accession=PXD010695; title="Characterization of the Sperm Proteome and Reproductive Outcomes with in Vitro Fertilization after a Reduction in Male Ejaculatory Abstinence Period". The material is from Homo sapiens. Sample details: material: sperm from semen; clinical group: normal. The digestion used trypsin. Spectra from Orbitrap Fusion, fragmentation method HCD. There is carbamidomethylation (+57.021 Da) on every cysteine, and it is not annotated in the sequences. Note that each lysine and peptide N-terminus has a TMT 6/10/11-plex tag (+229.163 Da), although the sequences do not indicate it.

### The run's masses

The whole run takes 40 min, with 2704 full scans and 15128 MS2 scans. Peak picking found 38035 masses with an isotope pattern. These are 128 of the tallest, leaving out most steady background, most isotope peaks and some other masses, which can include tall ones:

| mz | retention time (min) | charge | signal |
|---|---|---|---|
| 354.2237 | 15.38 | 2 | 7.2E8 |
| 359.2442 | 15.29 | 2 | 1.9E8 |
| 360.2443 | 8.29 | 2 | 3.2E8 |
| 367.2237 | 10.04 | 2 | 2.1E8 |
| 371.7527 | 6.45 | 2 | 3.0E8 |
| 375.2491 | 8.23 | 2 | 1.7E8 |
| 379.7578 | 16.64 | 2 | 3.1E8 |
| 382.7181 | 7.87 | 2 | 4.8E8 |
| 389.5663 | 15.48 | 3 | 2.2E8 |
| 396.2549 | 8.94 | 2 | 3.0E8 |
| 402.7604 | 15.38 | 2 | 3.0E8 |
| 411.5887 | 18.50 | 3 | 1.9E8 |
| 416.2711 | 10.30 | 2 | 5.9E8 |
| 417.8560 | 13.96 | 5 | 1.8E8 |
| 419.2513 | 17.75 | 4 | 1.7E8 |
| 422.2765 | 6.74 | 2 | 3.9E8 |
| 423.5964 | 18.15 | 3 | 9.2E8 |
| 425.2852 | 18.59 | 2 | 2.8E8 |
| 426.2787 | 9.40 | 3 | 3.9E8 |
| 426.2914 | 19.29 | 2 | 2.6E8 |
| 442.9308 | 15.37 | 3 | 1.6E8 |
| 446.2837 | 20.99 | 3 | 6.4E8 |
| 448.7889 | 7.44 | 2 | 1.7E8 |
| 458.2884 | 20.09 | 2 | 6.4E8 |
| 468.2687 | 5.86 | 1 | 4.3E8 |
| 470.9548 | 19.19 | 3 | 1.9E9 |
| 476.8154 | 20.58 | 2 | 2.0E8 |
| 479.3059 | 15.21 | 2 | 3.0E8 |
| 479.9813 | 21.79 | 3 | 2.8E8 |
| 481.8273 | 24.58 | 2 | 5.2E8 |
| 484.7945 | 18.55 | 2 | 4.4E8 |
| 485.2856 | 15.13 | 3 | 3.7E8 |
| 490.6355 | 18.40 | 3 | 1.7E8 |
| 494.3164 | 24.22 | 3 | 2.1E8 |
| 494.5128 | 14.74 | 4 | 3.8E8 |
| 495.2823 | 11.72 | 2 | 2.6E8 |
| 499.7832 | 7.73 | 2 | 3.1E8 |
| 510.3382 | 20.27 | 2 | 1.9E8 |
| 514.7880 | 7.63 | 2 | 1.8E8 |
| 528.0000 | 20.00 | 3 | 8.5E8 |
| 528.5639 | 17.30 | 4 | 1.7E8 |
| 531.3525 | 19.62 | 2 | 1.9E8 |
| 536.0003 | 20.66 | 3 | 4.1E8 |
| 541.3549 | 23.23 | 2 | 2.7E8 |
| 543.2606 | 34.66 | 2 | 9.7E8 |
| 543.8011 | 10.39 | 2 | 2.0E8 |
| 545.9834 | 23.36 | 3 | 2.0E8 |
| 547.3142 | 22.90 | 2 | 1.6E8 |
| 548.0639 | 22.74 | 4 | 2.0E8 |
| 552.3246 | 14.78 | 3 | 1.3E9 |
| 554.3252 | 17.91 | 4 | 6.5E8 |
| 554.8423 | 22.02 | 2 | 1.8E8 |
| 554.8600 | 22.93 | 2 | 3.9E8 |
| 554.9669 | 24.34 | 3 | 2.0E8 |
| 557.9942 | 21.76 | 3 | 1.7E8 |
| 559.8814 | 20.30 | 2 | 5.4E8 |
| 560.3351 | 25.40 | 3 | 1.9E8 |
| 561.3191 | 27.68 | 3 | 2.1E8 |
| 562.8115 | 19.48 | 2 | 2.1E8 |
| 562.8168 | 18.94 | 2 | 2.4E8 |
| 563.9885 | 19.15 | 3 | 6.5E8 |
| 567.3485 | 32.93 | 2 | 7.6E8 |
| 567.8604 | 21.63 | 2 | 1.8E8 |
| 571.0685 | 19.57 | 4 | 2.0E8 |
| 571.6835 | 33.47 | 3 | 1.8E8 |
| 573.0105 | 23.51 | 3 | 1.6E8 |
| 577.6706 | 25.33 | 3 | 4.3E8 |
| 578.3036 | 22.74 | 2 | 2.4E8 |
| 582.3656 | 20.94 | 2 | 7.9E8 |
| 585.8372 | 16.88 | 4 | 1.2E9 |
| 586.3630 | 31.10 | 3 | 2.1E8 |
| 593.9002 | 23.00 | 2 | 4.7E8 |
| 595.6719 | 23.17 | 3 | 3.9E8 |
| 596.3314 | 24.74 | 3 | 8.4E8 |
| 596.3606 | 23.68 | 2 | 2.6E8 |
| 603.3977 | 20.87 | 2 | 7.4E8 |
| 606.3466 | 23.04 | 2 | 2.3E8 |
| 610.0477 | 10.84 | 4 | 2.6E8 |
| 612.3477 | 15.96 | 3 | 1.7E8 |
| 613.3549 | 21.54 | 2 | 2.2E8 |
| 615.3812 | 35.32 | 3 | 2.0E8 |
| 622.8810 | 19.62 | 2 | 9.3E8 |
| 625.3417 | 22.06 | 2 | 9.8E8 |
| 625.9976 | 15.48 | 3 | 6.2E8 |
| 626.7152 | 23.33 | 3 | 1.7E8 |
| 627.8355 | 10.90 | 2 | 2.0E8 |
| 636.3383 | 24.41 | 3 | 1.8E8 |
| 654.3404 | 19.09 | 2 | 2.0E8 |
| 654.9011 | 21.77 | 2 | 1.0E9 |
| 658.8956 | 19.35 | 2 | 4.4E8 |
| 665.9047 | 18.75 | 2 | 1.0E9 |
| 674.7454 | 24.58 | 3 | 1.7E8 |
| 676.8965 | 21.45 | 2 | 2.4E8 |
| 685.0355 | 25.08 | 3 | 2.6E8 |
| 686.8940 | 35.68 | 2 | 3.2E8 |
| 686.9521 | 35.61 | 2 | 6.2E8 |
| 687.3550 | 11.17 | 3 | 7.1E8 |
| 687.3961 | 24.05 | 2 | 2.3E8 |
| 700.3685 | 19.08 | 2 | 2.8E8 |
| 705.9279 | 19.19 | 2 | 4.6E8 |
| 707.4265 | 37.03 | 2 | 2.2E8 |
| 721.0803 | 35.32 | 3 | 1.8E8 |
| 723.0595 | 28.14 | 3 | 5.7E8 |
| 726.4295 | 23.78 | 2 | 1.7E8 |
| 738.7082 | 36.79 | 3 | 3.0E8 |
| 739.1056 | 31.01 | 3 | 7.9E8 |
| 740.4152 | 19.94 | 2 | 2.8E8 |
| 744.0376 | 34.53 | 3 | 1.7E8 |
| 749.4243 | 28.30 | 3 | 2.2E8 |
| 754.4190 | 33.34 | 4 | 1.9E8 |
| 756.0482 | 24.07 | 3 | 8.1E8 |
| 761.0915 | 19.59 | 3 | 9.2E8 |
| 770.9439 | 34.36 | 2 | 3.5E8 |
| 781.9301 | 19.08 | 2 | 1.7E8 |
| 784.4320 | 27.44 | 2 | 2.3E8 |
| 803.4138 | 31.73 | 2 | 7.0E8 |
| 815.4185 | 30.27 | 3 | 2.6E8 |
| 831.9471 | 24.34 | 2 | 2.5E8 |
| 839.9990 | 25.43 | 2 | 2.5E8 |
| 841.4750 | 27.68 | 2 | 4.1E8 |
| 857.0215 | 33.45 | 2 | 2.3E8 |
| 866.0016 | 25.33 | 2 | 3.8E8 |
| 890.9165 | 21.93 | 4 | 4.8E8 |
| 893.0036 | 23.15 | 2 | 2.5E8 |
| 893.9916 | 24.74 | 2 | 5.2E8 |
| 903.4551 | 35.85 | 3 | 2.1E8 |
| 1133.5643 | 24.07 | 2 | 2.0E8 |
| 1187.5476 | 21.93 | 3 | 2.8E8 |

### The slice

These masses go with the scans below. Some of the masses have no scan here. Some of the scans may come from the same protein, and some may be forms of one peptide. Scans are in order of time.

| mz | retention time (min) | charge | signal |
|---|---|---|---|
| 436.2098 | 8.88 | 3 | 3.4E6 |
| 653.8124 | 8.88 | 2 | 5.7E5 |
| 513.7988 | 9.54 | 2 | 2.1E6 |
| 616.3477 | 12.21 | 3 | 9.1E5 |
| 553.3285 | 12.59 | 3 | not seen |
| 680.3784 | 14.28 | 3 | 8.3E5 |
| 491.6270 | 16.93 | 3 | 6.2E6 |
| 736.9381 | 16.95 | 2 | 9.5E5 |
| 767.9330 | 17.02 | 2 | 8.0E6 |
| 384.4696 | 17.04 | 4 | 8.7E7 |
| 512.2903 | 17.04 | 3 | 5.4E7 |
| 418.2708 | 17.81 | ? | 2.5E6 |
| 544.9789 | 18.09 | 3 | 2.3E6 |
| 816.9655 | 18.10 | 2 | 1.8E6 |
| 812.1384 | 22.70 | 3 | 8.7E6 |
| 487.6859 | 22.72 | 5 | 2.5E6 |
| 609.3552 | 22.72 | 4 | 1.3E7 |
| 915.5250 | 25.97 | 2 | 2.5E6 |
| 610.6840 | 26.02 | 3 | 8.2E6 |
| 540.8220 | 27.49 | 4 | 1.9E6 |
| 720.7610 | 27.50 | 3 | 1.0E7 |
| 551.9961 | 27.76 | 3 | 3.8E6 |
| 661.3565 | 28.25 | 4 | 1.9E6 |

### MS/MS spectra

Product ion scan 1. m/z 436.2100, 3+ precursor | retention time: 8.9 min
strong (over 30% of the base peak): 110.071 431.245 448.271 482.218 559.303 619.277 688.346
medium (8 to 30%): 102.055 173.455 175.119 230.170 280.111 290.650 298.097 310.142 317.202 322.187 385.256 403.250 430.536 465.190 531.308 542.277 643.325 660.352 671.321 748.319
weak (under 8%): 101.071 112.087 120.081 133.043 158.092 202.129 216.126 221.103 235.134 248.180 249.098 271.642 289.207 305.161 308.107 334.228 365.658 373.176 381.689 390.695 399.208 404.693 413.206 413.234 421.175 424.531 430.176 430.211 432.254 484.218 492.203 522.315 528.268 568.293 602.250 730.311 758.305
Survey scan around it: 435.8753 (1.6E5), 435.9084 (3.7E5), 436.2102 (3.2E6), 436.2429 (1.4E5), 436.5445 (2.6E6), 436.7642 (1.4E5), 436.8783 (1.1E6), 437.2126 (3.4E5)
Candidate sequences: {"SNQEHCFR": "confident, 99%"}
Source protein: Cilia- and flagella-associated protein 43 (CFAP43, Q8NDM7)
What each peak is:
175.12: y1
322.19: y2
482.22: y3
619.28: y4
310.14: y4++
748.32: y5
317.20: b1
431.25: b2
559.30: b3
688.35: b4
413.21: b5++
158.09: y1-NH3
305.16: y2-NH3
465.19: y3-NH3
602.25: y4-NH3
730.31: y5-H2O
365.66: y5-H2O++
430.18: y6-NH3++
413.23: b2-H2O
542.28: b3-NH3
671.32: b4-NH3
404.69: b5-NH3++
484.22: b6-H2O++
289.21: a1
403.25: a2
531.31: a3
660.35: a4
430.21: precursor-H2O+++
430.54: precursor-NH3+++
280.11: internal-CF-CO
298.10: internal-HC
308.11: internal-CF
101.07: Q immonium
102.06: E immonium
110.07: H immonium
112.09: R-NH3 immonium
120.08: F immonium
133.04: C(cam) immonium
230.17: tag ion

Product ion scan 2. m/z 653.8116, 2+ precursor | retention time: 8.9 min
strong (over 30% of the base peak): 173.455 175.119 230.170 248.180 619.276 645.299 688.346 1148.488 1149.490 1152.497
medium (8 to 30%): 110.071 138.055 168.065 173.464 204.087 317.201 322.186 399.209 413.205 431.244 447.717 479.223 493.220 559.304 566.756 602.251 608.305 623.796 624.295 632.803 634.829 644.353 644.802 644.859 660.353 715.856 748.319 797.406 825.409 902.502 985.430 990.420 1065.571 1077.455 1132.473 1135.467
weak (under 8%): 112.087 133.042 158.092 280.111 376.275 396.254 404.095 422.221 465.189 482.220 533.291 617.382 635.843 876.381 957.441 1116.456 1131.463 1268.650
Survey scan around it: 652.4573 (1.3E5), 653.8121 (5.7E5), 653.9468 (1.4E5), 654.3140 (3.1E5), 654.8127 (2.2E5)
Same neutral mass as scan 1, at another charge and at about the same time. Recurring here: that scan's b3, b4, b5++, y1, y2, y3, y4 and y5.
Candidate sequences: {"SNQEHCFR": "confident, 99%"}
Source protein: Cilia- and flagella-associated protein 43 (CFAP43, Q8NDM7)
What each peak is:
175.12: y1
322.19: y2
482.22: y3
619.28: y4
748.32: y5
876.38: y6
990.42: y7
317.20: b1
431.24: b2
559.30: b3
688.35: b4
825.41: b5
413.21: b5++
985.43: b6
493.22: b6++
566.76: b7++
158.09: y1-NH3
465.19: y3-NH3
602.25: y4-NH3
660.35: a4
797.41: a5
957.44: a6
644.80: precursor-H2O++
645.30: precursor-NH3++
110.07: H immonium
112.09: R-NH3 immonium
133.04: C(cam) immonium
230.17: tag ion

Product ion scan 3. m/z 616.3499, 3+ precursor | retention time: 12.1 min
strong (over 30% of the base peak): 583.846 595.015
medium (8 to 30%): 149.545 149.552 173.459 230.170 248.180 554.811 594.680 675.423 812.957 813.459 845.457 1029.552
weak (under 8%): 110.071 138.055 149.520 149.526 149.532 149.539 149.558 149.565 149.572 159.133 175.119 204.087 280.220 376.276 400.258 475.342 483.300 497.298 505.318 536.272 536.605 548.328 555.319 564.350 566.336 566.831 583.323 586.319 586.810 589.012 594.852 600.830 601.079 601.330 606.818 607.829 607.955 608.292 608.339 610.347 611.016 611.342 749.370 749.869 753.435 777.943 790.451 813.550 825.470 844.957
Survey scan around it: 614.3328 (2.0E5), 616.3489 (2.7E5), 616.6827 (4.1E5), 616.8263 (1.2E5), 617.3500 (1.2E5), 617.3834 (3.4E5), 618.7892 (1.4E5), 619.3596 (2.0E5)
Candidate sequences: {"KM[+15.9949]EGHDGIEK": "probable, 90%"}
Source protein: E3 ubiquitin-protein ligase DTX3L (DTX3L, Q8TDB6)
What each peak is:
376.28: y1
505.32: y2
675.42: y4
790.45: y5
586.81: b6++
595.02: precursor-CH4SO+++
610.35: precursor-H2O+++
110.07: H immonium
230.17: tag ion

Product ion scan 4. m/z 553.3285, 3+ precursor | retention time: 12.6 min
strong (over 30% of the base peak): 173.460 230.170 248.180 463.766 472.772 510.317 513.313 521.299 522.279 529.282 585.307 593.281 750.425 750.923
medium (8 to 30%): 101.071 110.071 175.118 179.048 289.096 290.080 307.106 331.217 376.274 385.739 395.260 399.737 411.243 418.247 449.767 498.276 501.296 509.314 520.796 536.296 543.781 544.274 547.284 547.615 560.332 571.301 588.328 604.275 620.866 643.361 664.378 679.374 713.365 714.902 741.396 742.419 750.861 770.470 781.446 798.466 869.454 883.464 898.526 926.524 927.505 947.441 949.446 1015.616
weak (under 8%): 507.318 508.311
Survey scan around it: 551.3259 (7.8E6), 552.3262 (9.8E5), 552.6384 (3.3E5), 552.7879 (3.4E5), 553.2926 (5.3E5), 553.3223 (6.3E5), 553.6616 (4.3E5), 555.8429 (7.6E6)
Candidate sequences: {"TSPQPESGIKR": "probable, 90%"}
Source protein: RILP-like protein 1 (RILPL1, Q5EBL4)
What each peak is:
175.12: y1
395.26: y5++
1015.62: y7
508.31: y7++
620.87: y9++
664.38: y10++
331.22: b1
418.25: b2
643.36: b4
869.45: b6
742.42: b10++
101.07: Q immonium
230.17: tag ion

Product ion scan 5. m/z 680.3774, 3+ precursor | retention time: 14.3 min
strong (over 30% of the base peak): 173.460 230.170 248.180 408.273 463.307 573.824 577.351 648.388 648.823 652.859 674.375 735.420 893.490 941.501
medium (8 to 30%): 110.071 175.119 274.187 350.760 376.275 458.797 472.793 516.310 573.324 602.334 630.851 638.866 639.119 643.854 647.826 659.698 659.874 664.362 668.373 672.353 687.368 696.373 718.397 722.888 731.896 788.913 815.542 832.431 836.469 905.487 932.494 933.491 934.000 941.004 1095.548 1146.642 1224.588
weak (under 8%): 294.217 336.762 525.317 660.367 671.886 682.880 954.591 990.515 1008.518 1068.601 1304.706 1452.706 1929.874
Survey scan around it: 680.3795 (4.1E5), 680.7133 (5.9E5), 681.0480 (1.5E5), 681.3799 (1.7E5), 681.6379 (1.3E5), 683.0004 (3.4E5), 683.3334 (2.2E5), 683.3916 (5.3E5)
Candidate sequences: {"KIDESDGTSANSK": "confident, 99%"}
Source protein: Cylicin-1 (CYLC1, P35663)
What each peak is:
376.28: y1
463.31: y2
577.35: y3
648.39: y4
735.42: y5
836.47: y6
893.49: y7
1008.52: y8
1095.55: y9
1224.59: y10
1452.71: y12
294.22: b1++
350.76: b2++
815.54: b3
408.27: b3++
472.79: b4++
516.31: b5++
1146.64: b6
573.82: b6++
602.33: b7++
1304.71: b8
652.86: b8++
696.37: b9++
731.90: b10++
788.91: b11++
832.43: b12++
718.40: y5-NH3
990.52: y8-H2O
643.85: b8-H2O++
687.37: b9-H2O++
722.89: b10-H2O++
674.38: precursor-H2O+++
230.17: tag ion

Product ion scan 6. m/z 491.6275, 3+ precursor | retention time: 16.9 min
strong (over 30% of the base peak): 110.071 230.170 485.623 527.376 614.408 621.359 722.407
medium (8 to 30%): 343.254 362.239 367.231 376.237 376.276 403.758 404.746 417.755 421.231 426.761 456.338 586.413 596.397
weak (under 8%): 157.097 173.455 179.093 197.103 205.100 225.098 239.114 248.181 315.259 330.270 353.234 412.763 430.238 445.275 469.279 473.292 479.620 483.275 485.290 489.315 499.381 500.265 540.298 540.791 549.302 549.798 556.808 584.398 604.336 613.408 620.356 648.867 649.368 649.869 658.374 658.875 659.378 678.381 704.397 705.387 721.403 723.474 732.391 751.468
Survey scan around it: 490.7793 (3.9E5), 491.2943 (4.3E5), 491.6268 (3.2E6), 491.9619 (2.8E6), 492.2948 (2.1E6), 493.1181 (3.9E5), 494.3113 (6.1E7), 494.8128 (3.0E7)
Candidate sequences: {"IIASHTMNK": "confident, 99%"}
Source protein: Kinesin-like protein KIF9 (KIF9, Q9HAQ2)
What each peak is:
376.28: y1
621.36: y3
722.41: y4
430.24: y5++
343.25: b1
456.34: b2
527.38: b3
614.41: b4
751.47: b5
376.24: b5++
426.76: b6++
549.30: b8++
473.29: y2-NH3
604.34: y3-NH3
704.40: y4-H2O
705.39: y4-NH3
421.23: y5-H2O++
500.27: y7-H2O++
556.81: y8-H2O++
596.40: b4-H2O
367.23: b5-H2O++
417.76: b6-H2O++
483.28: b7-H2O++
540.30: b8-H2O++
540.79: b8-NH3++
315.26: a1
499.38: a3
586.41: a4
723.47: a5
485.62: precursor-H2O+++
197.10: internal-SH-CO
225.10: internal-SH
239.11: internal-HT
110.07: H immonium
230.17: tag ion

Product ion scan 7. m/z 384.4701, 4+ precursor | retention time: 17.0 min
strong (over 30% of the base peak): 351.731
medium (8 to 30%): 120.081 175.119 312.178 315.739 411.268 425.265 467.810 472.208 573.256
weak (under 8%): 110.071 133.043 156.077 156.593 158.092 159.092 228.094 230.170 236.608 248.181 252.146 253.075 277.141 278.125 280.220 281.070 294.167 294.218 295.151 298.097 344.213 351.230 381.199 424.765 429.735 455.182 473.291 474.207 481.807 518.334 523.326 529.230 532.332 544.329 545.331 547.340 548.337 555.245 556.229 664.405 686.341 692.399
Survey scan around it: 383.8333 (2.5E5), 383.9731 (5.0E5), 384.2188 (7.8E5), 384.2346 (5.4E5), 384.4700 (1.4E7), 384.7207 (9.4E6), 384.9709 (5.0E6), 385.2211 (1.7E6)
Candidate sequences: {"KDFLTCHR": "confident, 99%"}
Source protein: CD177 antigen (CD177, Q8N6Q3)
What each peak is:
175.12: y1
312.18: y2
156.59: y2++
472.21: y3
236.61: y3++
573.26: y4
686.34: y5
294.22: b1++
351.73: b2++
425.27: b3++
481.81: b4++
532.33: b5++
158.09: y1-NH3
294.17: y2-H2O
295.15: y2-NH3
455.18: y3-NH3
228.09: y3-NH3++
555.25: y4-H2O
556.23: y4-NH3
278.13: y4-H2O++
473.29: b4-NH3++
523.33: b5-H2O++
298.10: internal-CH
110.07: H immonium
120.08: F immonium
133.04: C(cam) immonium
230.17: tag ion

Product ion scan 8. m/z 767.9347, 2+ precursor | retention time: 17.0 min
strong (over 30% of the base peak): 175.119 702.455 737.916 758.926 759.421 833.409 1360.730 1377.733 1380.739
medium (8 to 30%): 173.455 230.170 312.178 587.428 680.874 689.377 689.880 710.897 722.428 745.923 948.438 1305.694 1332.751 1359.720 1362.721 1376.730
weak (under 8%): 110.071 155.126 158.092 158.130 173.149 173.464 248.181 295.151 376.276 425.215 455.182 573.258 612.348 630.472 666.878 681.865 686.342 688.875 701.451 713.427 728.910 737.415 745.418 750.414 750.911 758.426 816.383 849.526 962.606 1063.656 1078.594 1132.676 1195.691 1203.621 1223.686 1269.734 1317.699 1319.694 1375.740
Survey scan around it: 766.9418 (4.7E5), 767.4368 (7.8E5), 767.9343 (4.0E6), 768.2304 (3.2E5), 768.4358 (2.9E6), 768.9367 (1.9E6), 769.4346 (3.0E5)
Same neutral mass as scan 7, in a different charge state and at about the same time. The peaks in common include scan 7's y1, y2, y4 and y5.
Candidate sequences: {"KDFLTCHR": "confident, 99%"}
Source protein: CD177 antigen (CD177, Q8N6Q3)
What each peak is:
175.12: y1
312.18: y2
573.26: y4
686.34: y5
833.41: y6
948.44: y7
587.43: b1
702.46: b2
849.53: b3
962.61: b4
1063.66: b5
1223.69: b6
612.35: b6++
1360.73: b7
680.87: b7++
158.09: y1-NH3
295.15: y2-NH3
455.18: y3-NH3
816.38: y6-NH3
1195.69: a6
1332.75: a7
758.93: precursor-H2O++
759.42: precursor-NH3++
110.07: H immonium
230.17: tag ion

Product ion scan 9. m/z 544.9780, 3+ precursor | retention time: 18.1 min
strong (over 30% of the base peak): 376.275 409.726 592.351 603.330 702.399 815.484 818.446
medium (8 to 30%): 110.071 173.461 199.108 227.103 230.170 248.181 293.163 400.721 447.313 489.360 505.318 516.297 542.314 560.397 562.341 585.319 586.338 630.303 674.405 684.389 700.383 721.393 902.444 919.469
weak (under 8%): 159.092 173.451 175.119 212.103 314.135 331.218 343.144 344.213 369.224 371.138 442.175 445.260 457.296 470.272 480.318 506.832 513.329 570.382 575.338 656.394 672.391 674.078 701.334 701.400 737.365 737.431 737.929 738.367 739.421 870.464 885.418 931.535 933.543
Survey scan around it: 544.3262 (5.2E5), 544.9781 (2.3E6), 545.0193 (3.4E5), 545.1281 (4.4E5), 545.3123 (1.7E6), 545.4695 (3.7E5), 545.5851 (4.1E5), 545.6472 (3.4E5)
Candidate sequences: {"SQASVIPESEK": "confident, 99%"}
Source protein: O(6)-methylguanine-induced apoptosis 2 (STPG1, Q5TH74)
What each peak is:
376.28: y1
505.32: y2
592.35: y3
721.39: y4
818.45: y5
409.73: y5++
931.54: y6
445.26: b2
516.30: b3
603.33: b4
702.40: b5
815.48: b6
400.72: y5-H2O++
585.32: b4-H2O
684.39: b5-H2O
575.34: a4
674.41: a5
199.11: internal-PE-CO
227.10: internal-PE
314.14: internal-PES
230.17: tag ion

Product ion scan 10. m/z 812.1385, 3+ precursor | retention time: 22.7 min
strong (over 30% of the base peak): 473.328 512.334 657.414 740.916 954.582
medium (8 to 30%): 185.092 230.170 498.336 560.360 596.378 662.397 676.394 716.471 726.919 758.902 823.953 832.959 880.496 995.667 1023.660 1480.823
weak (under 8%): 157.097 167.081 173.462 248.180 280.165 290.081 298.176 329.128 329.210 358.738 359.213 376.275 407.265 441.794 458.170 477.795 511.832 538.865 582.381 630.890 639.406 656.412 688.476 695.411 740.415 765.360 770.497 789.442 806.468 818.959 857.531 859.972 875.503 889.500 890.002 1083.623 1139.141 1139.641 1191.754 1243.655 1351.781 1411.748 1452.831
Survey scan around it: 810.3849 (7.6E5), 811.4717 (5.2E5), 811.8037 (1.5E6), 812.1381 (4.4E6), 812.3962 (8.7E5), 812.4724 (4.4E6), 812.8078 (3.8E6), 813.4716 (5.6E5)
Candidate sequences: {"EKPPLPACEPSLPSPK": "confident, 99%"}
Source protein: Cylicin-1 (CYLC1, P35663)
What each peak is:
376.28: y1
473.33: y2
560.36: y3
657.41: y4
329.21: y4++
770.50: y5
857.53: y6
954.58: y7
477.80: y7++
1083.62: y8
1243.66: y9
1411.75: y11
859.97: y14++
359.21: b1
716.47: b2
358.74: b2++
407.27: b3++
1023.66: b5
512.33: b5++
1191.75: b7
596.38: b7++
1351.78: b8
676.39: b8++
1480.82: b9
740.92: b9++
789.44: b10++
832.96: b11++
889.50: b12++
639.41: y4-H2O
823.95: b11-H2O++
880.50: b12-H2O++
688.48: a2
995.67: a5
1452.83: a9
806.47: precursor-NH3+++
157.10: internal-PS-CO
167.08: internal-PS-H2O
185.09: internal-PS
280.17: internal-PSL-H2O
290.08: internal-CE
298.18: internal-PSL
329.13: internal-PAC
458.17: internal-PACE
230.17: tag ion
890.00: b12++ isotope

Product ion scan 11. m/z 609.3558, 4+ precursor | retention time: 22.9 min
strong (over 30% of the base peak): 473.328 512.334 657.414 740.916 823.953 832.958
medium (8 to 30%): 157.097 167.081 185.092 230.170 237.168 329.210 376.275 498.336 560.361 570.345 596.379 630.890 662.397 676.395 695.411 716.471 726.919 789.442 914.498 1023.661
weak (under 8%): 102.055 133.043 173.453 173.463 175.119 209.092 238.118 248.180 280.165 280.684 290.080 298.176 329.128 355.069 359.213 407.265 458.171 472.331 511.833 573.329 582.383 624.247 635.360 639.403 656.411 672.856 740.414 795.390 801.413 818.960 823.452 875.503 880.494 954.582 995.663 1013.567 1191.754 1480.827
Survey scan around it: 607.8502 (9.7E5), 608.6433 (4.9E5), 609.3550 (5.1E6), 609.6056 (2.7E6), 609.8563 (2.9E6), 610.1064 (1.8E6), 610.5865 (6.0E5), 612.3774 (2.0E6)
The same neutral mass as scan 10, in a different charge state and at about the same time. The peaks in common include that scan's b10++, b11++, y1, y2, y3, y4, y4++ and y7.
Candidate sequences: {"EKPPLPACEPSLPSPK": "confident, 99%"}
Source protein: Cylicin-1 (CYLC1, P35663)
What each peak is:
376.28: y1
473.33: y2
237.17: y2++
560.36: y3
280.68: y3++
657.41: y4
329.21: y4++
954.58: y7
359.21: b1
716.47: b2
407.27: b3++
1023.66: b5
512.33: b5++
1191.75: b7
596.38: b7++
676.40: b8++
1480.83: b9
740.92: b9++
789.44: b10++
832.96: b11++
639.40: y4-H2O
823.95: b11-H2O++
880.49: b12-H2O++
995.66: a5
157.10: internal-PS-CO
167.08: internal-PS-H2O
185.09: internal-PS
280.17: internal-PSL-H2O
290.08: internal-CE
298.18: internal-PSL
329.13: internal-PAC
458.17: internal-PACE
102.06: E immonium
133.04: C(cam) immonium
230.17: tag ion

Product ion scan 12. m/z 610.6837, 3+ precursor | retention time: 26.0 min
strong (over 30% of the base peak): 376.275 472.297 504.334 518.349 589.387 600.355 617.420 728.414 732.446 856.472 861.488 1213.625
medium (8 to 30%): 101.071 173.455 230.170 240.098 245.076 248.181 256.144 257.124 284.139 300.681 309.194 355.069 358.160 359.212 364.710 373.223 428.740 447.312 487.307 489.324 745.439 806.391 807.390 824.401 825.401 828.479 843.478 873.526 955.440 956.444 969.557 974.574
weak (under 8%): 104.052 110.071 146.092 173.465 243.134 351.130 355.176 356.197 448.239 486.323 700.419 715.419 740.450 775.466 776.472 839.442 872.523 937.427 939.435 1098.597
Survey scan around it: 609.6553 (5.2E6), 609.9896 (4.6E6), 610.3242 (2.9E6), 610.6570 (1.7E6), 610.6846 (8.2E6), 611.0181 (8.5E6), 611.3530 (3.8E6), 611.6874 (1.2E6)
Candidate sequences: {"ELQQQIEDLQK": "confident, 99%"}
Source protein: Protein Hook homolog 1 (HOOK1, Q9UJC3)
What each peak is:
376.28: y1
504.33: y2
617.42: y3
732.45: y4
861.49: y5
974.57: y6
359.21: b1
472.30: b2
600.36: b3
728.41: b4
856.47: b5
969.56: b6
1098.60: b7
1213.63: b8
486.32: y2-H2O
487.31: y2-NH3
715.42: y4-NH3
843.48: y5-H2O
839.44: b5-NH3
700.42: a4
828.48: a5
243.13: internal-IE
245.08: internal-ED
257.12: internal-QQ
358.16: internal-IED
101.07: Q immonium
230.17: tag ion

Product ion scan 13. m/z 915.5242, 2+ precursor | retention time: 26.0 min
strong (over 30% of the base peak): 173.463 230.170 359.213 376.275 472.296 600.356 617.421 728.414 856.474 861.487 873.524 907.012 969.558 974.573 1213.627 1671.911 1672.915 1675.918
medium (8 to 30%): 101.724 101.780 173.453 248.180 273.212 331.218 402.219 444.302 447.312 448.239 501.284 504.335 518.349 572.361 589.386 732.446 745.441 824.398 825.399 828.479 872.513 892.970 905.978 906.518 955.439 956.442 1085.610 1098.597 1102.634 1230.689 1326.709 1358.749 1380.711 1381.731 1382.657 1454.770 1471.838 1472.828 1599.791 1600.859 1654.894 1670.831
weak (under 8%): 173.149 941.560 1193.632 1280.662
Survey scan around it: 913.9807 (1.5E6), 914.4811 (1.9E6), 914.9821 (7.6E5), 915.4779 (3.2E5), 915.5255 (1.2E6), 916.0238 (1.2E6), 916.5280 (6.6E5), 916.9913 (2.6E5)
Same neutral mass as scan 12, at another charge and at about the same time. The peaks in common include scan 12's b7, b8, y1, y2, y3, y4, y5 and y6.
Candidate sequences: {"ELQQQIEDLQK": "confident, 99%"}
Source protein: Protein Hook homolog 1 (HOOK1, Q9UJC3)
What each peak is:
376.28: y1
504.34: y2
617.42: y3
732.45: y4
861.49: y5
974.57: y6
1102.63: y7
1230.69: y8
1358.75: y9
1471.84: y10
359.21: b1
472.30: b2
600.36: b3
728.41: b4
856.47: b5
969.56: b6
1098.60: b7
1213.63: b8
1326.71: b9
1454.77: b10
1085.61: y7-NH3
331.22: a1
444.30: a2
572.36: a3
828.48: a5
941.56: a6
906.52: precursor-H2O++
907.01: precursor-NH3++
230.17: tag ion
1472.83: y10 isotope

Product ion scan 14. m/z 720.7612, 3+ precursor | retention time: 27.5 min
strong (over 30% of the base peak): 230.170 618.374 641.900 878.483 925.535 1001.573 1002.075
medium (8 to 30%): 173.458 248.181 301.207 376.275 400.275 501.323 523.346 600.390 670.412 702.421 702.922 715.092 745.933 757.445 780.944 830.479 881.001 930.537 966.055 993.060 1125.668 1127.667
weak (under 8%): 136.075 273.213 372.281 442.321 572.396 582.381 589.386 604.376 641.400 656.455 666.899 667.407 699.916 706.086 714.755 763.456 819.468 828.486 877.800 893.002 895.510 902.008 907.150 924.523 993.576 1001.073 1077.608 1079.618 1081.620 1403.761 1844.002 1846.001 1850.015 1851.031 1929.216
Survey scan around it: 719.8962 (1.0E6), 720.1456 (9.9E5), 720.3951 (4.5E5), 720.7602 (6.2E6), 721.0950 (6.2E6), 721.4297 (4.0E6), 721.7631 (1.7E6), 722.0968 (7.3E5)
Candidate sequences: {"AVTVYDKPASFFK": "confident, 99%"}
Source protein: Chitobiosyldiphosphodolichol beta-mannosyltransferase (ALG1, Q9BT22) (or a close relative)
What each peak is:
376.28: y1
523.35: y2
670.41: y3
757.45: y4
828.49: y5
925.54: y6
641.90: y7++
780.94: y9++
830.48: y10++
881.00: y11++
930.54: y12++
301.21: b1
400.28: b2
501.32: b3
600.39: b4
763.46: b5
878.48: b6
618.37: b7++
666.90: b8++
702.42: b9++
745.93: b10++
819.47: b11++
893.00: b12++
582.38: b4-H2O
273.21: a1
372.28: a2
572.40: a4
714.76: precursor-H2O+++
136.08: Y immonium
230.17: tag ion
667.41: b8++ isotope
702.92: b9++ isotope
715.09: precursor-H2O+++ isotope

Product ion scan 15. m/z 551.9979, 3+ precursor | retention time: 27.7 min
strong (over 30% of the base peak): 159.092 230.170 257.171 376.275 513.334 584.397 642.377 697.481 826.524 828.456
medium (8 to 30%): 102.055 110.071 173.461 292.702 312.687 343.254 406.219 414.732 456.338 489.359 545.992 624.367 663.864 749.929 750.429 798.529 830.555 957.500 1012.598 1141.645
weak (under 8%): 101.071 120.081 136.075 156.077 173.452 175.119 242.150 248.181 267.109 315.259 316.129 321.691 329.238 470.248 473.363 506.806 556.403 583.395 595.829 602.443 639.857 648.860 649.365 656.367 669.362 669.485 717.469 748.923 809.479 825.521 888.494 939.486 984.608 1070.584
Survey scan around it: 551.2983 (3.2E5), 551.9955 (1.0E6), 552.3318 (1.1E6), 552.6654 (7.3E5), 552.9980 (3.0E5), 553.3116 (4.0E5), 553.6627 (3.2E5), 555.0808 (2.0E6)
Candidate sequences: {"ILQIEWEHK": "confident, 99%"}
Source protein: Cilia- and flagella-associated protein 43 (CFAP43, Q8NDM7)
What each peak is:
376.28: y1
513.33: y2
257.17: y2++
642.38: y3
321.69: y3++
828.46: y4
414.73: y4++
957.50: y5
1070.58: y6
656.37: y8++
343.25: b1
456.34: b2
584.40: b3
697.48: b4
826.52: b5
1012.60: b6
1141.65: b7
639.86: b8++
624.37: y3-H2O
312.69: y3-H2O++
406.22: y4-NH3++
939.49: y5-H2O
470.25: y5-H2O++
315.26: a1
556.40: a3
669.49: a4
798.53: a5
984.61: a6
545.99: precursor-H2O+++
242.15: internal-LQ
267.11: internal-EH
316.13: internal-EW
101.07: Q immonium
102.06: E immonium
110.07: H immonium
159.09: W immonium
230.17: tag ion

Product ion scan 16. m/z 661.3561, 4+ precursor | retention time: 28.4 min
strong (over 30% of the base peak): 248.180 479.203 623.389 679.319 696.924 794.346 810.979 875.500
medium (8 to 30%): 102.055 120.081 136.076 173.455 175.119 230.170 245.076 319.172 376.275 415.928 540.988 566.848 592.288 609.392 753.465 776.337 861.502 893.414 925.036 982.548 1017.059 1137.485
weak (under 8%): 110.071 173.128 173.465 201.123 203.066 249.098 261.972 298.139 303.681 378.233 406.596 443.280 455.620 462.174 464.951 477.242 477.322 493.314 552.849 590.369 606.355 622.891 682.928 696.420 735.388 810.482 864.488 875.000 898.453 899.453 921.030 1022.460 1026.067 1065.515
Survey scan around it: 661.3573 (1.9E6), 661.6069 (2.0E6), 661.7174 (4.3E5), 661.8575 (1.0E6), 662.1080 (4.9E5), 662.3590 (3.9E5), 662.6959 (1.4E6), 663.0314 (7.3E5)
Candidate sequences: {"Q[-17.0265]HKPSIIFIDEVDSLCGSR": "likely, 70%"}
Source protein: Vacuolar protein sorting-associated protein 4A (VPS4A, Q9UN37), if the peptide is right
What each peak is:
175.12: y1
319.17: y3
479.20: y4
592.29: y5
679.32: y6
794.35: y7
893.41: y8
1022.46: y9
1137.49: y10
566.85: b6++
378.23: b6+++
623.39: b7++
415.93: b7+++
696.92: b8++
464.95: b8+++
753.47: b9++
810.98: b10++
540.99: b10+++
875.50: b11++
925.04: b12++
982.55: b13++
1026.07: b14++
462.17: y4-NH3
776.34: y7-H2O
1017.06: b14-H2O++
173.13: internal-SI-CO
201.12: internal-SI
203.07: internal-DS
245.08: internal-DE
102.06: E immonium
110.07: H immonium
120.08: F immonium
230.17: tag ion

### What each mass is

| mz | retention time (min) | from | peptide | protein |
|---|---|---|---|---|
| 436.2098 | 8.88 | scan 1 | SNQEHCFR | CFAP43 |
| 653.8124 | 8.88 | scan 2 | SNQEHCFR | CFAP43 |
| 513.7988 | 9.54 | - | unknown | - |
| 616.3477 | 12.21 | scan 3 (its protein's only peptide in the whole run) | KM[+15.9949]EGHDGIEK | DTX3L (rests on one peptide) |
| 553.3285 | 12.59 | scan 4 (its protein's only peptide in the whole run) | TSPQPESGIKR | RILPL1 (rests on one peptide) |
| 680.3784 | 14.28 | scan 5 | KIDESDGTSANSK | CYLC1 |
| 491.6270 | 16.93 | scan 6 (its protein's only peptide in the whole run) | IIASHTMNK | KIF9 (rests on one peptide) |
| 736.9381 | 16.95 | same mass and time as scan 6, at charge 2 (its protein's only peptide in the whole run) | IIASHTMNK | KIF9 (rests on one peptide) |
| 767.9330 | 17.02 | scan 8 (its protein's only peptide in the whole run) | KDFLTCHR | CD177 (rests on one peptide) |
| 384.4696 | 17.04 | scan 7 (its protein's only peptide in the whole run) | KDFLTCHR | CD177 (rests on one peptide) |
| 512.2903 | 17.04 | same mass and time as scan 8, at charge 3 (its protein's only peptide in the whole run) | KDFLTCHR | CD177 (rests on one peptide) |
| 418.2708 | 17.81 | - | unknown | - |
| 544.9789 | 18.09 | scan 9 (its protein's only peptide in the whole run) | SQASVIPESEK | STPG1 (rests on one peptide) |
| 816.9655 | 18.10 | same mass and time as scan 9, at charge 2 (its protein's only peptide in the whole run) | SQASVIPESEK | STPG1 (rests on one peptide) |
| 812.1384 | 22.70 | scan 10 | EKPPLPACEPSLPSPK | CYLC1 |
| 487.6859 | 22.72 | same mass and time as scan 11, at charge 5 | EKPPLPACEPSLPSPK | CYLC1 |
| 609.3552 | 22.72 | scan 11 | EKPPLPACEPSLPSPK | CYLC1 |
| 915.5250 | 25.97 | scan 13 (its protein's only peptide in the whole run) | ELQQQIEDLQK | HOOK1 (rests on one peptide) |
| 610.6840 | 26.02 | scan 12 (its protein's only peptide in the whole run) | ELQQQIEDLQK | HOOK1 (rests on one peptide) |
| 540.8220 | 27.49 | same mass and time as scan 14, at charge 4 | AVTVYDKPASFFK | ALG1 (or a close relative) |
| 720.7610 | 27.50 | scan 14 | AVTVYDKPASFFK | ALG1 (or a close relative) |
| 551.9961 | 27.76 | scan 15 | ILQIEWEHK | CFAP43 |
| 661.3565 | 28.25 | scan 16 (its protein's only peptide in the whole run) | Q[-17.0265]HKPSIIFIDEVDSLCGSR (uncertain) | VPS4A, if the peptide is right (rests on one peptide) |

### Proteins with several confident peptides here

- Scans 1, 2 and 15: 2 peptides of Cilia- and flagella-associated protein 43 (CFAP43, Q8NDM7). These scans cover residues 186-193 and 1497-1505 of its 1665 residues.
- Scans 5, 10 and 11: 2 peptides of Cylicin-1 (CYLC1, P35663). These scans cover residues 557-569 and 605-620 of its 651 residues.